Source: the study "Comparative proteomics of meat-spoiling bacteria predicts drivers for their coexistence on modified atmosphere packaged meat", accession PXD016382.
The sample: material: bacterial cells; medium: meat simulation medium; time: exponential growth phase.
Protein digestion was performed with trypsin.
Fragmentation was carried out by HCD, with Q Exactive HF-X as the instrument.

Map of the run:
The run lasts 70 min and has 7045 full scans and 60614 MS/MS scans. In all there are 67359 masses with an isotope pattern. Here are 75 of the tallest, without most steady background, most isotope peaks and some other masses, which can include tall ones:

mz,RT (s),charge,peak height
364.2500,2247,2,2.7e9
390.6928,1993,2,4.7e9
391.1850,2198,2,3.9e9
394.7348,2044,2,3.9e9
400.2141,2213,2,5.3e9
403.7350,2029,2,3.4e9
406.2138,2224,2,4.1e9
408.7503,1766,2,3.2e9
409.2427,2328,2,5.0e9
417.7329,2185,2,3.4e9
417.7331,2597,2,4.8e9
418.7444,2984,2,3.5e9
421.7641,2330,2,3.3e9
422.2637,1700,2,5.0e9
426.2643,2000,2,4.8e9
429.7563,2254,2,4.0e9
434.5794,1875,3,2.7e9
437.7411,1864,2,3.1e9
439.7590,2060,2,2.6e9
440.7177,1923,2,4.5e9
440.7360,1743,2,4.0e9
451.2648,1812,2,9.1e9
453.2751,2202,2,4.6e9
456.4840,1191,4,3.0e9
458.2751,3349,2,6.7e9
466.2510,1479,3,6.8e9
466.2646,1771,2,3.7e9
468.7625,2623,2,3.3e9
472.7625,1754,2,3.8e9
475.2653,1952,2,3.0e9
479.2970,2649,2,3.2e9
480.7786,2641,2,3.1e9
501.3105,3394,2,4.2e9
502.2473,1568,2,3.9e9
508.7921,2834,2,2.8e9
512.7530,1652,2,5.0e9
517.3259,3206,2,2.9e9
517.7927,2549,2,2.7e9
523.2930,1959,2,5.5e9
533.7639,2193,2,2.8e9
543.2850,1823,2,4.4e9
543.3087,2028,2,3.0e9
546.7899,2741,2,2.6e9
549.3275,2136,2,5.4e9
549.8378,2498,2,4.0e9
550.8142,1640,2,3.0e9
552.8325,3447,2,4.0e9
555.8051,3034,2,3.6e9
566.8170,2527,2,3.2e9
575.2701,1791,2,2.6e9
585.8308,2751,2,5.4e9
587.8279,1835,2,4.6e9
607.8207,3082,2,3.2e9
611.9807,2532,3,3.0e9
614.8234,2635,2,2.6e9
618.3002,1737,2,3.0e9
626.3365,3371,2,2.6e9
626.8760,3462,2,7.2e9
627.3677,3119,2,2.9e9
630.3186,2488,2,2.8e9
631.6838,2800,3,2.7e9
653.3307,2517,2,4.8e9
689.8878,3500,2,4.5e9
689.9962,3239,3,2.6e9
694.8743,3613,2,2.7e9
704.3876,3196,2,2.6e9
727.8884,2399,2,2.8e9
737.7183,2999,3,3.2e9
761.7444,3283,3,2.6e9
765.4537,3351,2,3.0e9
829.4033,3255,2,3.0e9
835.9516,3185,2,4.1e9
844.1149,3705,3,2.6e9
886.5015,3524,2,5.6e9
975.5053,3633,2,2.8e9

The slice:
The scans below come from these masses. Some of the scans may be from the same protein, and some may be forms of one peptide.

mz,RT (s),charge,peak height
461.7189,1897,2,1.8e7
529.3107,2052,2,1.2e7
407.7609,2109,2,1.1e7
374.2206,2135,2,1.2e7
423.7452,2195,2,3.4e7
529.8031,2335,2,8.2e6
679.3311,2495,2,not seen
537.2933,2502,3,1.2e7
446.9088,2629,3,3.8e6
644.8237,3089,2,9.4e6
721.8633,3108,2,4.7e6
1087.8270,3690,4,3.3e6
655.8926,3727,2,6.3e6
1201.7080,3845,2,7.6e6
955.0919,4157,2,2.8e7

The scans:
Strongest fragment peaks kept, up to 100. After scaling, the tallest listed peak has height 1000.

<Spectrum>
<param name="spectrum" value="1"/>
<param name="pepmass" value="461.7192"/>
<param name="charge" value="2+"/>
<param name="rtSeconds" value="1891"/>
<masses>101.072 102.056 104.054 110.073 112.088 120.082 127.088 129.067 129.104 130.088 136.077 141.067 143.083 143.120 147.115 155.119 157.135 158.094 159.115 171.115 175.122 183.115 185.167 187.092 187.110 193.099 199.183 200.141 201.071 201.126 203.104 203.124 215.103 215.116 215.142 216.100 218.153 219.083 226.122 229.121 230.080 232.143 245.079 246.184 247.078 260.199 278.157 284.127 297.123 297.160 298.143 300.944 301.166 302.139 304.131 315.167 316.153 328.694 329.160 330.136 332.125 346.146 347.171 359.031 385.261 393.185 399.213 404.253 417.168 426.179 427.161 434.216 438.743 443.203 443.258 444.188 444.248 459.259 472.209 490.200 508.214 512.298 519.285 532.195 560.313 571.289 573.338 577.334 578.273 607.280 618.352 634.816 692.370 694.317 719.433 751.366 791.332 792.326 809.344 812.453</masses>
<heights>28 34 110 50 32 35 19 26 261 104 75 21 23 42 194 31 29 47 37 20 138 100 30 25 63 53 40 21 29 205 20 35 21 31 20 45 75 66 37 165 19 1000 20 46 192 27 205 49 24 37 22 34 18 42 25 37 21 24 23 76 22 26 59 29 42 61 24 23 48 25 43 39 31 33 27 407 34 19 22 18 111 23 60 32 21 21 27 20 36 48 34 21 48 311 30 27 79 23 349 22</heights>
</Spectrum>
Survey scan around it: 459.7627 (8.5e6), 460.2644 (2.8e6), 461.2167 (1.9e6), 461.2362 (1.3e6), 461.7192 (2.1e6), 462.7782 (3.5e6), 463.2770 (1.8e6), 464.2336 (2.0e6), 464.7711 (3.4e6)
Top candidate: IDSVDDMK [99%]
Peak labels:
y7: 809.344
y6: 694.317
y1-H2O: 129.104
a2: 201.126
y2: 278.157
y1: 147.115
b2: 229.121
y4: 508.214
immonium M: 104.054
y1-NH3: 130.088
y7-H2O: 791.332
int VDD: 330.136
y3: 393.185
int DSV-H2O: 284.127
int DSVD: 417.168
y5: 607.280
int DSV: 302.139
y7-NH3: 792.326
b3-H2O: 298.143
b3: 316.153
y4-H2O: 490.200

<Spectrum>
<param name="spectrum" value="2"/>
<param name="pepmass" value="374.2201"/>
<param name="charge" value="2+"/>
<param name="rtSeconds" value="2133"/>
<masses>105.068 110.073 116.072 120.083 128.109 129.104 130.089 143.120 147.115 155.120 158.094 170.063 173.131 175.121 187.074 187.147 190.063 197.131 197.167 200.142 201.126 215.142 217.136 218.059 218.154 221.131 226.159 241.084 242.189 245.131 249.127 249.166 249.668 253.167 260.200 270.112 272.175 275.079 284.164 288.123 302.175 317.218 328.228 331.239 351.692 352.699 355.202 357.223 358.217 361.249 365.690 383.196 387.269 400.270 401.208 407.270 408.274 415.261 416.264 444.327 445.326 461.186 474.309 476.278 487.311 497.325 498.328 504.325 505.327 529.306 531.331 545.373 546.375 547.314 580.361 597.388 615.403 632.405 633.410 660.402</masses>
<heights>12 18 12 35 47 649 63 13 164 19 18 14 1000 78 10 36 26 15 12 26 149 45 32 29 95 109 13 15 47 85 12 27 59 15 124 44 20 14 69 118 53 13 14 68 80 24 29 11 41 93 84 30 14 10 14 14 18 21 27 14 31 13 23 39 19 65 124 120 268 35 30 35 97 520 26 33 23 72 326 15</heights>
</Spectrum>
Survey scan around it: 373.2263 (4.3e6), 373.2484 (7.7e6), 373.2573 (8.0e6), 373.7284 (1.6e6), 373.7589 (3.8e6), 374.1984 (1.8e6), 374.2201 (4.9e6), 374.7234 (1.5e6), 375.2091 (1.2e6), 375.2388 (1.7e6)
Top candidate: SIADTLK [95%]
Peak labels:
a2: 173.131
y1-H2O: 129.104
y5: 547.314
y1: 147.115
b2: 201.126
y2: 260.200
int ADT: 288.123
y3: 361.249
y1-NH3: 130.089
y2-H2O: 242.189
int ADT-H2O: 270.112
y4: 476.278
y5-H2O: 529.306
y6: 660.402
int IADT: 401.208

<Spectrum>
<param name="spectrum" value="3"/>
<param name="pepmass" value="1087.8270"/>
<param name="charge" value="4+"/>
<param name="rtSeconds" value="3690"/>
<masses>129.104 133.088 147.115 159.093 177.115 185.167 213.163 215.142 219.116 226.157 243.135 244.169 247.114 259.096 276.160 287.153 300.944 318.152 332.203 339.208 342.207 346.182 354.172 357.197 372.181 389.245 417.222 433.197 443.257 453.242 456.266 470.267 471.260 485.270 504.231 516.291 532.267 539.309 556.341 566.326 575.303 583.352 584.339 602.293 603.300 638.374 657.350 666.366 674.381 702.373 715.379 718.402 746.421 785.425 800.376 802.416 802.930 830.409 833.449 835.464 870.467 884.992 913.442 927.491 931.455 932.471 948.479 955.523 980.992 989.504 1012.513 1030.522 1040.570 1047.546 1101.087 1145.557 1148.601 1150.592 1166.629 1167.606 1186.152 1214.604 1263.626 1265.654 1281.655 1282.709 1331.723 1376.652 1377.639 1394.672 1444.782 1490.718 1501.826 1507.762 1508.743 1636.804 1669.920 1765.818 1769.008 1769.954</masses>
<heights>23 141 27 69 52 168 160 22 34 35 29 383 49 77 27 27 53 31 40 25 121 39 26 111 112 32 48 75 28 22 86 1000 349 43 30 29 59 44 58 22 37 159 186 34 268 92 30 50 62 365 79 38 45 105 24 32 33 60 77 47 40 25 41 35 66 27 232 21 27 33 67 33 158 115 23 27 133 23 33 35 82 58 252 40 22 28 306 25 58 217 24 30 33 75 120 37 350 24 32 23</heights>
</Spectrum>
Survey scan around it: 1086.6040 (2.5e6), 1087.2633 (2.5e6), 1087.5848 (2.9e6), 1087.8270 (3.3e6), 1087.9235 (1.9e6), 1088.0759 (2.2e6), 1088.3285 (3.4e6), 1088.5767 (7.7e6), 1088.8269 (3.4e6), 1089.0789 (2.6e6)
Top candidate: no confident match

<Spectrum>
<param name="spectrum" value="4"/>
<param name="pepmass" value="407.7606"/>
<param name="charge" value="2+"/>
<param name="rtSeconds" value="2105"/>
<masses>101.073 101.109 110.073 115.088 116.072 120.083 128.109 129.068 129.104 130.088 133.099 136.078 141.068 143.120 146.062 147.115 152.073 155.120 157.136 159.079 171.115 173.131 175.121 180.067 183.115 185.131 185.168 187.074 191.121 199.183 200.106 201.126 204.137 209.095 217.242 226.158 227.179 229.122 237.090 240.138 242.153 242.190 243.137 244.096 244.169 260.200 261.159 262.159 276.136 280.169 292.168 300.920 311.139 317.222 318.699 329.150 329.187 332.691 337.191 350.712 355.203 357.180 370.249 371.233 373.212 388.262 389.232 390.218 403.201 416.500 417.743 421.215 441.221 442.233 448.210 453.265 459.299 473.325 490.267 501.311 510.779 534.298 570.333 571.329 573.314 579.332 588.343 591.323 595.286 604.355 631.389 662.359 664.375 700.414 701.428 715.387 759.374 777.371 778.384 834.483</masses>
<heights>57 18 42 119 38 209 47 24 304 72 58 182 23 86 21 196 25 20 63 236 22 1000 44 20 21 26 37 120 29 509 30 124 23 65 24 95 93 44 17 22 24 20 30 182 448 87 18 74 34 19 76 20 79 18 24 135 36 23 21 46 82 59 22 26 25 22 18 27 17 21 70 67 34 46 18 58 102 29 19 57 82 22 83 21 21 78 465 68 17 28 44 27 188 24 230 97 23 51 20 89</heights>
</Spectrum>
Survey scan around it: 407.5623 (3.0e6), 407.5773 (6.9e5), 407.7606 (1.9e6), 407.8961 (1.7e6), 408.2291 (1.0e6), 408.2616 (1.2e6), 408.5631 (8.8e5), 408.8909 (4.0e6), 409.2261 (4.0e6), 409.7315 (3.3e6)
Top candidate: IIEAQLK [95%]
Peak labels:
a2: 199.183
y5: 588.343
y1-H2O: 129.104
y6: 701.428
y1: 147.115
int EAQ: 329.150
y4: 459.299
b2: 227.179
y2: 260.200
y5-H2O: 570.333
int EAQ-H2O: 311.139
y1-NH3: 130.088
immonium Q: 101.073
int IEAQ: 442.233
y3-NH3: 371.233
y3-H2O: 370.249
y3: 388.262
y2-H2O: 242.190
immonium K: 101.109
Likely interfering peptide: SLDAGIYKEPK (3+, m/z 407.56): b2 201.126, y2 244.169, y3 373.212, y4 501.311, y5 664.375, y7 834.483

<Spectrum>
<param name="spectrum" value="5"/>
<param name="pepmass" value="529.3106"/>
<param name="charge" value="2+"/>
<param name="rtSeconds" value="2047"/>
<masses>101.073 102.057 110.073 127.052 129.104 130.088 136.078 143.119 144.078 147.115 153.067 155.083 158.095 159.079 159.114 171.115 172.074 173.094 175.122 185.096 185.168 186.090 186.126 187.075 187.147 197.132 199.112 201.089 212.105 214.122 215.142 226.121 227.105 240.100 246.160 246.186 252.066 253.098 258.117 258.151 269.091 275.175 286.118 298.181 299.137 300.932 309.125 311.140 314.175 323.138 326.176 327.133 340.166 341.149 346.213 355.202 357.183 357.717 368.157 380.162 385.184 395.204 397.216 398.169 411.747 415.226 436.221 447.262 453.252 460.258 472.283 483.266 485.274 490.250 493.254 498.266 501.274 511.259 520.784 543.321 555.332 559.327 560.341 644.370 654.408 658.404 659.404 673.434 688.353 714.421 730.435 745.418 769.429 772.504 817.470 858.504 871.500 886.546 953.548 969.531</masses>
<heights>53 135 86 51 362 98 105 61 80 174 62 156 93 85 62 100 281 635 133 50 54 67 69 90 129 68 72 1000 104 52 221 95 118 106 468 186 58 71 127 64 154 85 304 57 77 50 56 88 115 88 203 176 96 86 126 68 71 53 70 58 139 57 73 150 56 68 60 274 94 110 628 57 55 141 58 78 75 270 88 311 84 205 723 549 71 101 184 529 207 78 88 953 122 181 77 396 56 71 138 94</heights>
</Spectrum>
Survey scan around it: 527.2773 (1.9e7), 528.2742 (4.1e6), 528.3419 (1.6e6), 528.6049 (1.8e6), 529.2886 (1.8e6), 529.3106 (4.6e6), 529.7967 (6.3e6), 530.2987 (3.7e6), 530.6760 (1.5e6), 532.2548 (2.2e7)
Top candidate: NGNVILTAQK [99%]
Peak labels:
y5: 560.341
y9^2: 472.283
y6: 673.434
y1-H2O: 129.104
y5-NH3: 543.321
b3: 286.118
b2: 172.074
y4: 447.262
y7: 772.504
y1: 147.115
b3-NH3: 269.091
b4: 385.184
y3: 346.213
y1-NH3: 130.088
y2: 275.175
a2: 144.078
y8: 886.546
b4-NH3: 368.157
y2-NH3: 258.151
immonium Q: 101.073
Likely interfering peptide: AEITTAPEVK (2+, m/z 529.80): b2 201.089, y2 246.186, b3 314.175, b4 415.226, y6 644.370, y7 745.418, y8 858.504

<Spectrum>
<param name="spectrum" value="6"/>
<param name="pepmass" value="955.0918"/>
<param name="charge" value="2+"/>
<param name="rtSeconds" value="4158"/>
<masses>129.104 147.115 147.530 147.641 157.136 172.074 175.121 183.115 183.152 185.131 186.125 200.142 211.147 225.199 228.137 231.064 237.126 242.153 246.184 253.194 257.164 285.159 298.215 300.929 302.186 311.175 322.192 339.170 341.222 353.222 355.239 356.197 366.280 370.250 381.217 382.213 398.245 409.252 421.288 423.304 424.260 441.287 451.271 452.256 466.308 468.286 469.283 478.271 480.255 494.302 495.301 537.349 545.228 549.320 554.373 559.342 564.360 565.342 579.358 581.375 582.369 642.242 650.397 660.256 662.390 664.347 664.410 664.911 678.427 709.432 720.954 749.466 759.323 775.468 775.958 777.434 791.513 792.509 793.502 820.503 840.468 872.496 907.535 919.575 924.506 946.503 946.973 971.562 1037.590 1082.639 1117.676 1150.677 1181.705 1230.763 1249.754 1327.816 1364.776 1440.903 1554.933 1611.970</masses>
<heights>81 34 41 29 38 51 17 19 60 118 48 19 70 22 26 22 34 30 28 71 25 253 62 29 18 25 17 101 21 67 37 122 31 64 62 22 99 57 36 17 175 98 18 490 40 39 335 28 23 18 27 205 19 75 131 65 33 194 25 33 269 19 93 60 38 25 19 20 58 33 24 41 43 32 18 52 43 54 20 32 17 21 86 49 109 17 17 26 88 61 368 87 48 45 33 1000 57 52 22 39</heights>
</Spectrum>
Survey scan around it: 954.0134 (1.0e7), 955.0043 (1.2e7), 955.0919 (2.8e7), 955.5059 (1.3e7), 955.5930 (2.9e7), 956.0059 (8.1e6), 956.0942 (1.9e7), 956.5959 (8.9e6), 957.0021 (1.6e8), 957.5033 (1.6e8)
Top candidate: LAIGNLPLPISAVLQYVK [99%]
Peak labels:
y12: 1327.816
b5-NH3: 452.256
y10: 1117.676
b5: 469.283
b6: 582.369
int IGN: 285.159
b6-NH3: 565.342
a6: 554.373
int AIGN: 356.197
b2: 185.131
int IGNL: 398.245
a5: 441.287
y5: 650.397
y8: 907.535
y1-H2O: 129.104
int LP: 211.147
y10^2: 559.342
b3: 298.215
int LP-CO: 183.152
y3: 409.252
b8: 792.509
y13: 1440.903
int GN: 172.074
y11: 1230.763
y6: 749.466
y15: 1611.970
int PISAV: 468.286
a2: 157.136
b7-NH3: 662.390
b4: 355.239
int LPLP: 421.288
y1: 147.115
b6-H2O: 564.360
int PISAVL: 581.375
y7: 820.503
int LQ: 242.153
y2: 246.184
int NL: 228.137
int PLPISA: 579.358
y13^2: 720.954
y14: 1554.933
int GNLP: 382.213
int VLQ: 341.222
y12^2+i: 664.911
y12^2: 664.410
int NL-CO: 200.142
b5-H2O: 451.271

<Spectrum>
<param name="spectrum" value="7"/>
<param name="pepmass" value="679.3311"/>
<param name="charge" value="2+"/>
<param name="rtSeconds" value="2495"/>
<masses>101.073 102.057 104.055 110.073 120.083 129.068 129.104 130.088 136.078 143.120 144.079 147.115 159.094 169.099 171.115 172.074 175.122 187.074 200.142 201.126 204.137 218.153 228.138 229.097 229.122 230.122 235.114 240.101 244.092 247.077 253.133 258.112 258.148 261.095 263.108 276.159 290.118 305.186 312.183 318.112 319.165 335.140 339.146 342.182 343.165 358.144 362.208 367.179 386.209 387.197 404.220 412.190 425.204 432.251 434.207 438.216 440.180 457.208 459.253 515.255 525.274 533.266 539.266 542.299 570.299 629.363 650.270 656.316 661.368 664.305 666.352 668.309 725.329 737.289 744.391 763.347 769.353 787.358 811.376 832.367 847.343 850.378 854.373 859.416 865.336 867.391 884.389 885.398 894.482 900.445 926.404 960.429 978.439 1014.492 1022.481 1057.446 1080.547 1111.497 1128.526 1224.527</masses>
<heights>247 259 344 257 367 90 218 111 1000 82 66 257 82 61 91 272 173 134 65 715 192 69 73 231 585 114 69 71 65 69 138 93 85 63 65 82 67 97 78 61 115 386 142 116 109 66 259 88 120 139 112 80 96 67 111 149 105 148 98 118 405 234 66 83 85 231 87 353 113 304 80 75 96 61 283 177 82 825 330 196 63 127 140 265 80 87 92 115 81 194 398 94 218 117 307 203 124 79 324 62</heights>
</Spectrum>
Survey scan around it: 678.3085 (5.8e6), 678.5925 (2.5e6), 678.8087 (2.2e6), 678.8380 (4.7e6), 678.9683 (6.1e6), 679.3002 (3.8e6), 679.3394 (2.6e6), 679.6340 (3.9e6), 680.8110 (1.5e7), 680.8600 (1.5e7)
Top candidate: VENNIMMYGSAK via the M+1 peak [99%]
Peak labels:
immonium Y: 136.078
y7: 787.358
a2: 201.126
b2: 229.122
y5: 525.274
y6: 656.316
immonium M: 104.055
y10: 1128.526
immonium E: 102.057
y4: 362.208
y1: 147.115
y1-H2O: 129.104
y8: 900.445
b4: 457.208
y9: 1014.492
int NNI: 342.182
y1-NH3: 130.088
b3: 343.165
b4-NH3: 440.180
y3: 305.186
b5: 570.299
a5: 542.299
y7-H2O: 769.353
y10-NH3: 1111.497
y2: 218.153
y2-H2O: 200.142

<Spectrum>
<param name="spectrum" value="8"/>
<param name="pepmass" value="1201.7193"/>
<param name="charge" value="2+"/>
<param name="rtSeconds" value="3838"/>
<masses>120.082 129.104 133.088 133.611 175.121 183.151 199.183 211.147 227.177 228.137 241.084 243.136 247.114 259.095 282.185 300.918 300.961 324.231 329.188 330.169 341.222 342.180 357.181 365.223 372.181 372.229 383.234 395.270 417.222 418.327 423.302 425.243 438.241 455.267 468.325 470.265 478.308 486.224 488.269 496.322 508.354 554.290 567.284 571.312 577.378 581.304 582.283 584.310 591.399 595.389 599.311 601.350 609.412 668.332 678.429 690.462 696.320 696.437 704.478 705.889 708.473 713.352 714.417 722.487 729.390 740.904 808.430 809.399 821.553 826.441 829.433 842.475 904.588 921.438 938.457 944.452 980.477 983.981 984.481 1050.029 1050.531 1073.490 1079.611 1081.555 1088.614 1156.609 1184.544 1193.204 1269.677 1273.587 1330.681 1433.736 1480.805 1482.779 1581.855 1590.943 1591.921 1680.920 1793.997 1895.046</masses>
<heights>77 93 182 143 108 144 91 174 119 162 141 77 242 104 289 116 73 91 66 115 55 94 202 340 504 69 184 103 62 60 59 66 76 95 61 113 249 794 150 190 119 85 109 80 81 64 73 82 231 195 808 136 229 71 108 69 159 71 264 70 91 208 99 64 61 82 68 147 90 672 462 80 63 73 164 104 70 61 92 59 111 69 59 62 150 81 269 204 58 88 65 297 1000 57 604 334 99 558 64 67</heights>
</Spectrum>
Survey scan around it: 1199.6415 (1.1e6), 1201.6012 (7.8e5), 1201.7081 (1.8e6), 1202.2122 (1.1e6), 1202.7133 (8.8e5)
Top candidate: LLPLATIVTPNLNEAQILANQR [90%]
Peak labels:
y13: 1480.805
y14: 1581.855
y15: 1680.920
int PLA: 282.185
b7-H2O: 704.478
b6-H2O: 591.399
b6: 609.412
prec-NH3^2: 1193.204
int LNE: 357.181
int PLATIV: 595.389
int PLAT: 383.234
y20^2: 1088.614
y4: 488.269
y5: 601.350
b5: 508.354
b2: 227.177
y1: 175.121
int LPLA: 395.270
int NLN: 342.180
b3: 324.231
a2: 199.183
b8: 821.553
y13^2: 740.904
y5-NH3: 584.310
y10: 1156.609
y7: 842.475
y17: 1895.046
b7: 722.487
y16: 1793.997
b9-H2O: 904.588
y3: 417.222
y20-H2O^2: 1079.611

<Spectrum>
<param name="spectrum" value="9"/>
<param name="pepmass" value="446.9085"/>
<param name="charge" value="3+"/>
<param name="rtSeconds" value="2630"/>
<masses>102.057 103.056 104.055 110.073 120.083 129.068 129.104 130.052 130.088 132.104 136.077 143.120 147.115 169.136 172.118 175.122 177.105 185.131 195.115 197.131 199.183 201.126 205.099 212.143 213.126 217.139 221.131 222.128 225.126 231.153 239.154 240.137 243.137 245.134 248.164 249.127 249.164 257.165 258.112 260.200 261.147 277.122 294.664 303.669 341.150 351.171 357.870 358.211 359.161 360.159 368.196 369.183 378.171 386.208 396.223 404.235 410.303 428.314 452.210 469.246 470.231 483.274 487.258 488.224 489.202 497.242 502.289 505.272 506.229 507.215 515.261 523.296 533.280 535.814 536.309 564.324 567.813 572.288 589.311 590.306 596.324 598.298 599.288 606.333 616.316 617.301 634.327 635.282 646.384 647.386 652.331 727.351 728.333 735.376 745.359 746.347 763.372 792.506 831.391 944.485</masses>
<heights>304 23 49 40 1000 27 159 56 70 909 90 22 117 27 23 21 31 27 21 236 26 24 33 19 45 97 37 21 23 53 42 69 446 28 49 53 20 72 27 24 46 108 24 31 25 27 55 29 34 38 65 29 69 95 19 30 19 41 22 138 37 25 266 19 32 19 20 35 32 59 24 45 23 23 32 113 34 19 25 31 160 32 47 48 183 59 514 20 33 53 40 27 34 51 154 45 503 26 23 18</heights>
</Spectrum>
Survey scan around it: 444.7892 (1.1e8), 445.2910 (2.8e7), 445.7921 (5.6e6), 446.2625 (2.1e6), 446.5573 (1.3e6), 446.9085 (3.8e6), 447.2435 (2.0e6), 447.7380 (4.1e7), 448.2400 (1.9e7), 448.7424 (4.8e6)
Top candidate: FGMM(ox)LRPEITK [90%]
Peak labels:
immonium F: 120.083
immonium E: 102.057
y10^2: 596.324
y1-H2O: 129.104
y1: 147.115
y10-CH4SO^2: 564.324
y1-NH3: 130.088
immonium M: 104.055
y2: 248.164
y9^2: 567.813
b2: 205.099
a2: 177.105
y9-CH4SO^2: 535.814
y8^2: 502.289

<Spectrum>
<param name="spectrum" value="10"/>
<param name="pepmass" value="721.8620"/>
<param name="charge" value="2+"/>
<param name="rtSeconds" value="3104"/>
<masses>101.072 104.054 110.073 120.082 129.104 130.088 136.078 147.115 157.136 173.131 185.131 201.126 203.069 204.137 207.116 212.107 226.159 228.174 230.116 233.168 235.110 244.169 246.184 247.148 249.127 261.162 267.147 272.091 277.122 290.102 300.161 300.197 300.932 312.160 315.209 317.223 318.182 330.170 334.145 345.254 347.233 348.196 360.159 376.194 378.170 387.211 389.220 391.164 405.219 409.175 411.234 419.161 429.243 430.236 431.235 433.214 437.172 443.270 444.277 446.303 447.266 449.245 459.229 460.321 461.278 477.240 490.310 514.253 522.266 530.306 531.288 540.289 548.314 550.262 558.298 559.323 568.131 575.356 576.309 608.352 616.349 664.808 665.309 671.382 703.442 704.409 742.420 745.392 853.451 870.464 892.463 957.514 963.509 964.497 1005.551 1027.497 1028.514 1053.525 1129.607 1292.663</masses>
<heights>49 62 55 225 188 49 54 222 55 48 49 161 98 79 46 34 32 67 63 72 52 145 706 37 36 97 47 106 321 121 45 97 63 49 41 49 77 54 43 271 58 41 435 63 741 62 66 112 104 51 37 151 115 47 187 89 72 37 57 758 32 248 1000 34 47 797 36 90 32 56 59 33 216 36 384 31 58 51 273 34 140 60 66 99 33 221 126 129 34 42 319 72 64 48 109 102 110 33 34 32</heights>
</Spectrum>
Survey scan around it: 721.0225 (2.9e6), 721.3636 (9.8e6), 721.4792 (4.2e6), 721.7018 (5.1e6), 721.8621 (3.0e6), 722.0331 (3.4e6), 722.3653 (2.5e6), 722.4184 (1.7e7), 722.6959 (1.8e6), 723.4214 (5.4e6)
Top candidate: SDSFIFEGGLANGK via the M+1 peak [99%]
Peak labels:
y9: 892.463
immonium F: 120.082
y1: 147.115
y1-H2O: 129.104
b4-H2O: 419.161
y7: 616.349
y8: 745.392
b3: 290.102
y10: 1005.551
b3-H2O: 272.091
b2: 203.069
y2: 204.137
y3: 318.182
b4: 437.172
y4: 389.220
a4: 409.175
y1-NH3: 130.088
b5: 550.262
a5: 522.266
y6: 559.323

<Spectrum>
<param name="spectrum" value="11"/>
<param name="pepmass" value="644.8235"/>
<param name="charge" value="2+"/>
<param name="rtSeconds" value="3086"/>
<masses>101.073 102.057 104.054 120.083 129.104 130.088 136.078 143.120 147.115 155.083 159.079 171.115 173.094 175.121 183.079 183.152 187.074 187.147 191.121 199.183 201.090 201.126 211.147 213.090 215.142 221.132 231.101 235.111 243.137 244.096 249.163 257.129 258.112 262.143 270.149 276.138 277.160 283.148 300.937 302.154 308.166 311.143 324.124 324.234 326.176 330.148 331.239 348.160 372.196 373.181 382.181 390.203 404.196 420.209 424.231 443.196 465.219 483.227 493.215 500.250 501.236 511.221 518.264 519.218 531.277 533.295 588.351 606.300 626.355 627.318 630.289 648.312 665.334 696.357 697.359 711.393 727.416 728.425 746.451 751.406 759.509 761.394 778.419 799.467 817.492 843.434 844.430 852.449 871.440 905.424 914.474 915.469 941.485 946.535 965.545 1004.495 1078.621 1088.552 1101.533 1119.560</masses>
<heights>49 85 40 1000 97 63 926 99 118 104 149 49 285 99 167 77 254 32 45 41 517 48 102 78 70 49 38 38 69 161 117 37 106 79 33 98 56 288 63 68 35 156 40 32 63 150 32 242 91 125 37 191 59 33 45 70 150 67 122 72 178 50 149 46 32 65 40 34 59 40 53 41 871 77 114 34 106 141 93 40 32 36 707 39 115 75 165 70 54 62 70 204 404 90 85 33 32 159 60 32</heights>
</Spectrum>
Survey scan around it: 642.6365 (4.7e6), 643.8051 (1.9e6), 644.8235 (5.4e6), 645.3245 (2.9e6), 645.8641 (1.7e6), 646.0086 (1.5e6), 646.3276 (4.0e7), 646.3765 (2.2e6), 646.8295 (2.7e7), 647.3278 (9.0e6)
Top candidate: EAFYIFQQDK [99%]
Peak labels:
immonium F: 120.083
immonium Y: 136.078
y5: 665.334
y6: 778.419
b2: 201.090
y7: 941.485
int FY-CO: 283.148
a2: 173.094
b3: 348.160
y3: 390.203
y4-NH3: 501.236
b2-H2O: 183.079
int QD: 244.096
y8: 1088.552
int FY: 311.143
b3-H2O: 330.148
y4: 518.264
y3-NH3: 373.181
b4-H2O: 493.215
y1: 147.115
int YI-CO: 249.163
int FQ: 276.138
y1-H2O: 129.104
y3-H2O: 372.196
a1: 102.057
y2: 262.143
y4-H2O: 500.250
a4: 483.227
y1-NH3: 130.088
int FQQ: 404.196
int YI: 277.160
b4: 511.221
immonium Q: 101.073
int FYI: 424.231
y5-NH3: 648.312
int QQ: 257.129
int AFY: 382.181
y6-NH3: 761.394
b5-H2O: 606.300
Likely interfering peptide: IPILTSTLTSSR (2+, m/z 644.89): y1 175.121, b2 211.147, b3 324.234, y7 751.406, y8 852.449, y9 965.545, y10 1078.621

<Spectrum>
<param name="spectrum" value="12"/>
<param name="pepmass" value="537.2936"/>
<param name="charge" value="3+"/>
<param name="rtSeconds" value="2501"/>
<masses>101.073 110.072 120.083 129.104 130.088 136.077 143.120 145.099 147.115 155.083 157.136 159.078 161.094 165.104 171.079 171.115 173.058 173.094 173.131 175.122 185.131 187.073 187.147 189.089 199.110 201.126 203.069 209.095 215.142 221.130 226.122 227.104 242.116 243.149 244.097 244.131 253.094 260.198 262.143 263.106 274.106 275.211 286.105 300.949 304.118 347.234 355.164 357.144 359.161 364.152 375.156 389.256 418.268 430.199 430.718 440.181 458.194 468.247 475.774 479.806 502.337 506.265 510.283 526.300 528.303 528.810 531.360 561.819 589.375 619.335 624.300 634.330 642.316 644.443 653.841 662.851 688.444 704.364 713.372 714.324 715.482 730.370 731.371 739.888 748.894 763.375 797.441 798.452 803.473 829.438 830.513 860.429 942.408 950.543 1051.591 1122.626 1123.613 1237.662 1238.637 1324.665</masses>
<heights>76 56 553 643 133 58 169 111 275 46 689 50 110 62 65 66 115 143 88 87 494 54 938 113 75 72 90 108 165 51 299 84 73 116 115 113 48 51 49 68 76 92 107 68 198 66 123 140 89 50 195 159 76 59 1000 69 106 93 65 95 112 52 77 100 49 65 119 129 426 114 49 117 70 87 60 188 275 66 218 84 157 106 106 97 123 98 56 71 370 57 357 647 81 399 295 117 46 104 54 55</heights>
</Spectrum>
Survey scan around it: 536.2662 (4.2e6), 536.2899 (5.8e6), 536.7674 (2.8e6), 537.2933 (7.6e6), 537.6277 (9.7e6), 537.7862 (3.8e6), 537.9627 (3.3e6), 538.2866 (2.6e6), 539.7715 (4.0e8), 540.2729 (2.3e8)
Top candidate: IATSDATFDVSLNKK [99%]
Peak labels:
a2: 157.136
y1-H2O: 129.104
immonium F: 120.083
b2: 185.131
y5: 589.375
y8: 950.543
y7: 803.473
y9: 1051.591
y1: 147.115
y6: 688.444
y13^2: 713.372
int TSD: 304.118
int ATSD: 375.156
y12^2: 662.851
y3: 389.256
y1-NH3: 130.088
y10^2: 561.819
y14^2: 748.894
y10: 1122.626
y11^2: 619.335
y4: 502.337
int TSD-H2O: 286.105
y11: 1237.662
y9^2: 526.300
y14-H2O^2: 739.888
y2: 275.211
int SDA: 274.106
b7-H2O: 642.316
y13-H2O^2: 704.364
y8^2: 475.774
y12-H2O^2: 653.841
int TFD: 364.152

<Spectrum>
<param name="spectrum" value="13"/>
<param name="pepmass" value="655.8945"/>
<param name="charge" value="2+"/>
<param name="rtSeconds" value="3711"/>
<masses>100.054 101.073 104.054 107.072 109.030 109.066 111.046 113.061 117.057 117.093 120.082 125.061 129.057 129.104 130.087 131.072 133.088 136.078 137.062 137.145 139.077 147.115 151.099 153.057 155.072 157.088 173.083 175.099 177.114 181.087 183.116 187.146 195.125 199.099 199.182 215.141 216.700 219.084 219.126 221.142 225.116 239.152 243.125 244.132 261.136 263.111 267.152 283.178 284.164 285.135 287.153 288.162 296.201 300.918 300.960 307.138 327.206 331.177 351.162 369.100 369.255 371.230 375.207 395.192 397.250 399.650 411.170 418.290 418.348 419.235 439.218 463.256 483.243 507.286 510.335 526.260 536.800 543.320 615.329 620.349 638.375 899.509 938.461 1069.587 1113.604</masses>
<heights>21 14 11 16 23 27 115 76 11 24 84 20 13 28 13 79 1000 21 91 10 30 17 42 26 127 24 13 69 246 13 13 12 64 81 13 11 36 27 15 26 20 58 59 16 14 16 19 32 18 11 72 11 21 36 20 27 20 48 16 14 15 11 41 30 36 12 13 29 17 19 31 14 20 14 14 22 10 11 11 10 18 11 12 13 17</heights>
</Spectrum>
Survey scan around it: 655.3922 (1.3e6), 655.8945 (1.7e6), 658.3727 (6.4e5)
Top candidate: none found

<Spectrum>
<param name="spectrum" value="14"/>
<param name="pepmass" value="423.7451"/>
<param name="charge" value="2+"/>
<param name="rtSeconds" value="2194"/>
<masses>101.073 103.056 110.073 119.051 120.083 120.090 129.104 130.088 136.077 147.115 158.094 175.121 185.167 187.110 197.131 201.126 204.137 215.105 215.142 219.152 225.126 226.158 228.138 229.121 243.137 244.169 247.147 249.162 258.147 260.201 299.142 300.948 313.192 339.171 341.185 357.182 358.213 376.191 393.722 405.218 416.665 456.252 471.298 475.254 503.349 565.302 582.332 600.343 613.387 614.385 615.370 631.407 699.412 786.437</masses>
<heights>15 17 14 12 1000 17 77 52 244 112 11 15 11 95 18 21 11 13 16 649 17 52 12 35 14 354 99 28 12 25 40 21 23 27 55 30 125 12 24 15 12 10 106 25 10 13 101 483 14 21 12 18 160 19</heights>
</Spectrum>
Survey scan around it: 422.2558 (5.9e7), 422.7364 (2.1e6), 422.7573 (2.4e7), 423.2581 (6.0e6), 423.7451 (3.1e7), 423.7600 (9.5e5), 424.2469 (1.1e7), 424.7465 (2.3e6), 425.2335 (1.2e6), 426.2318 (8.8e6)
Top candidate: FVEINPK [99%]
Peak labels:
immonium F: 120.083
a2: 219.152
y5: 600.343
y2: 244.169
y6: 699.412
y3: 358.213
y1: 147.115
y4: 471.298
y5-H2O: 582.332
b2: 247.147
y1-H2O: 129.104
y3-NH3: 341.185
y1-NH3: 130.088
y2-H2O: 226.158
int VE: 229.121
int EIN: 357.182
int EIN-H2O: 339.171
int VE-CO: 201.126
int EI-H2O: 225.126
int EI-CO: 215.142
int EI: 243.137
int IN: 228.138
b3: 376.191
int VEIN: 456.252

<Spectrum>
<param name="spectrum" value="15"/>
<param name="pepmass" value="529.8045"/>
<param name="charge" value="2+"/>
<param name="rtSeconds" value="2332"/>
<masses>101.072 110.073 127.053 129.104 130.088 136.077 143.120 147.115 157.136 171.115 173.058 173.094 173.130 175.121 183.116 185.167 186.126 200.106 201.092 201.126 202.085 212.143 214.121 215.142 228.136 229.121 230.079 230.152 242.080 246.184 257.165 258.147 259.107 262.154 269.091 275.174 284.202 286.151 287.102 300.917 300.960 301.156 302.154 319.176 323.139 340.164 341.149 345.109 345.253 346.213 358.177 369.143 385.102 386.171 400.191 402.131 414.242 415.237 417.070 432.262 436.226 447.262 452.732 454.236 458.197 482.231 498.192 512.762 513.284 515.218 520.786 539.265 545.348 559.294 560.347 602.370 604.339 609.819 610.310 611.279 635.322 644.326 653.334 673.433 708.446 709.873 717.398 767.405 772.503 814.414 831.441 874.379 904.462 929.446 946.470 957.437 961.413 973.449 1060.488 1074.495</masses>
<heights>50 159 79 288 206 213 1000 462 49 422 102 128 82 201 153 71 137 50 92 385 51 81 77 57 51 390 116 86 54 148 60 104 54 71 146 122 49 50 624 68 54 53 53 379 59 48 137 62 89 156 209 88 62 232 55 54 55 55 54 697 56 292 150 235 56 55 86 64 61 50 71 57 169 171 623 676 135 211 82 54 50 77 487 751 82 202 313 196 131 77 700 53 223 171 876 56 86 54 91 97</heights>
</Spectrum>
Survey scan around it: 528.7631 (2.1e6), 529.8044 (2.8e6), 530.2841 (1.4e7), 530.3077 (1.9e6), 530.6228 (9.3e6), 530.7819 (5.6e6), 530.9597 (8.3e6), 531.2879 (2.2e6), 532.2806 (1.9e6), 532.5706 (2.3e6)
Against scan 5, the neutral mass is about 0.99 Da heavier. Recurring here: scan 5's y1, y2, y3, y4, y5, y6 and y7. Moved by the same mass: that scan's b2 to 173.058, b3 to 287.102, b4 to 386.171.
Top candidate: N(deam)GNVILTAQK [95%]
Peak labels:
y6: 673.433
b3: 287.102
y5: 560.347
y1: 147.115
y4: 447.262
y1-H2O: 129.104
b4: 386.171
a4: 358.177
y1-NH3: 130.088
b8-NH3: 767.405
y3: 346.213
b3-H2O: 269.091
y7: 772.503
y2: 275.174
y2-NH3: 258.147
b2: 173.058
b4-NH3: 369.143
y2-H2O: 257.165
b5-NH3: 482.231
int LTAQ: 414.242
a3: 259.107
int TAQ: 301.156
immonium Q: 101.072

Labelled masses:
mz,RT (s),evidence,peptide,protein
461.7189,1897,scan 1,IDSVDDMK,pyridoxal kinase (A0A9Q3SY40)
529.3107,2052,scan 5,NGNVILTAQK,YfaA (A0A9Q3SXP8)
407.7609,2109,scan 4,IIEAQLK,pyridoxal kinase (A0A9Q3SY40)
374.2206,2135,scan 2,SIADTLK,pyridoxal kinase (A0A9Q3SY40)
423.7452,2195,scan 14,FVEINPK,YfaA (A0A9Q3SXP8)
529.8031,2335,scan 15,N(deam)GNVILTAQK,YfaA (A0A9Q3SXP8)
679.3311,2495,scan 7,VENNIMMYGSAK via the M+1 peak,YfaA (A0A9Q3SXP8)
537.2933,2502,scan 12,IATSDATFDVSLNKK,YfaA (A0A9Q3SXP8)
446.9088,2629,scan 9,FGMM(ox)LRPEITK,YfaA (A0A9Q3SXP8)
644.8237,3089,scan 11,EAFYIFQQDK,pyridoxal kinase (A0A9Q3SY40)
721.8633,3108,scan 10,SDSFIFEGGLANGK via the M+1 peak,YfaA (A0A9Q3SXP8)
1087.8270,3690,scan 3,no label,-
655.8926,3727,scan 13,no label,-
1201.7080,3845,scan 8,LLPLATIVTPNLNEAQILANQR,pyridoxal kinase (A0A9Q3SY40)
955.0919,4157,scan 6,LAIGNLPLPISAVLQYVK,YfaA (A0A9Q3SXP8)

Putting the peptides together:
- Scans 1, 2, 4, 8 and 11: 5 peptides of pyridoxal kinase (C122C_1204, A0A9Q3SY40). These scans cover residues 57-63, 117-123, 126-155 and 190-199 of its 271 residues.
- Scans 5, 6, 7, 9, 10, 12, 14 and 15: 7 peptides of YfaA (C122C_1193, A0A9Q3SXP8). These scans cover residues 54-68, 90-101, 109-147, 155-161 and 189-202 of its 203 residues.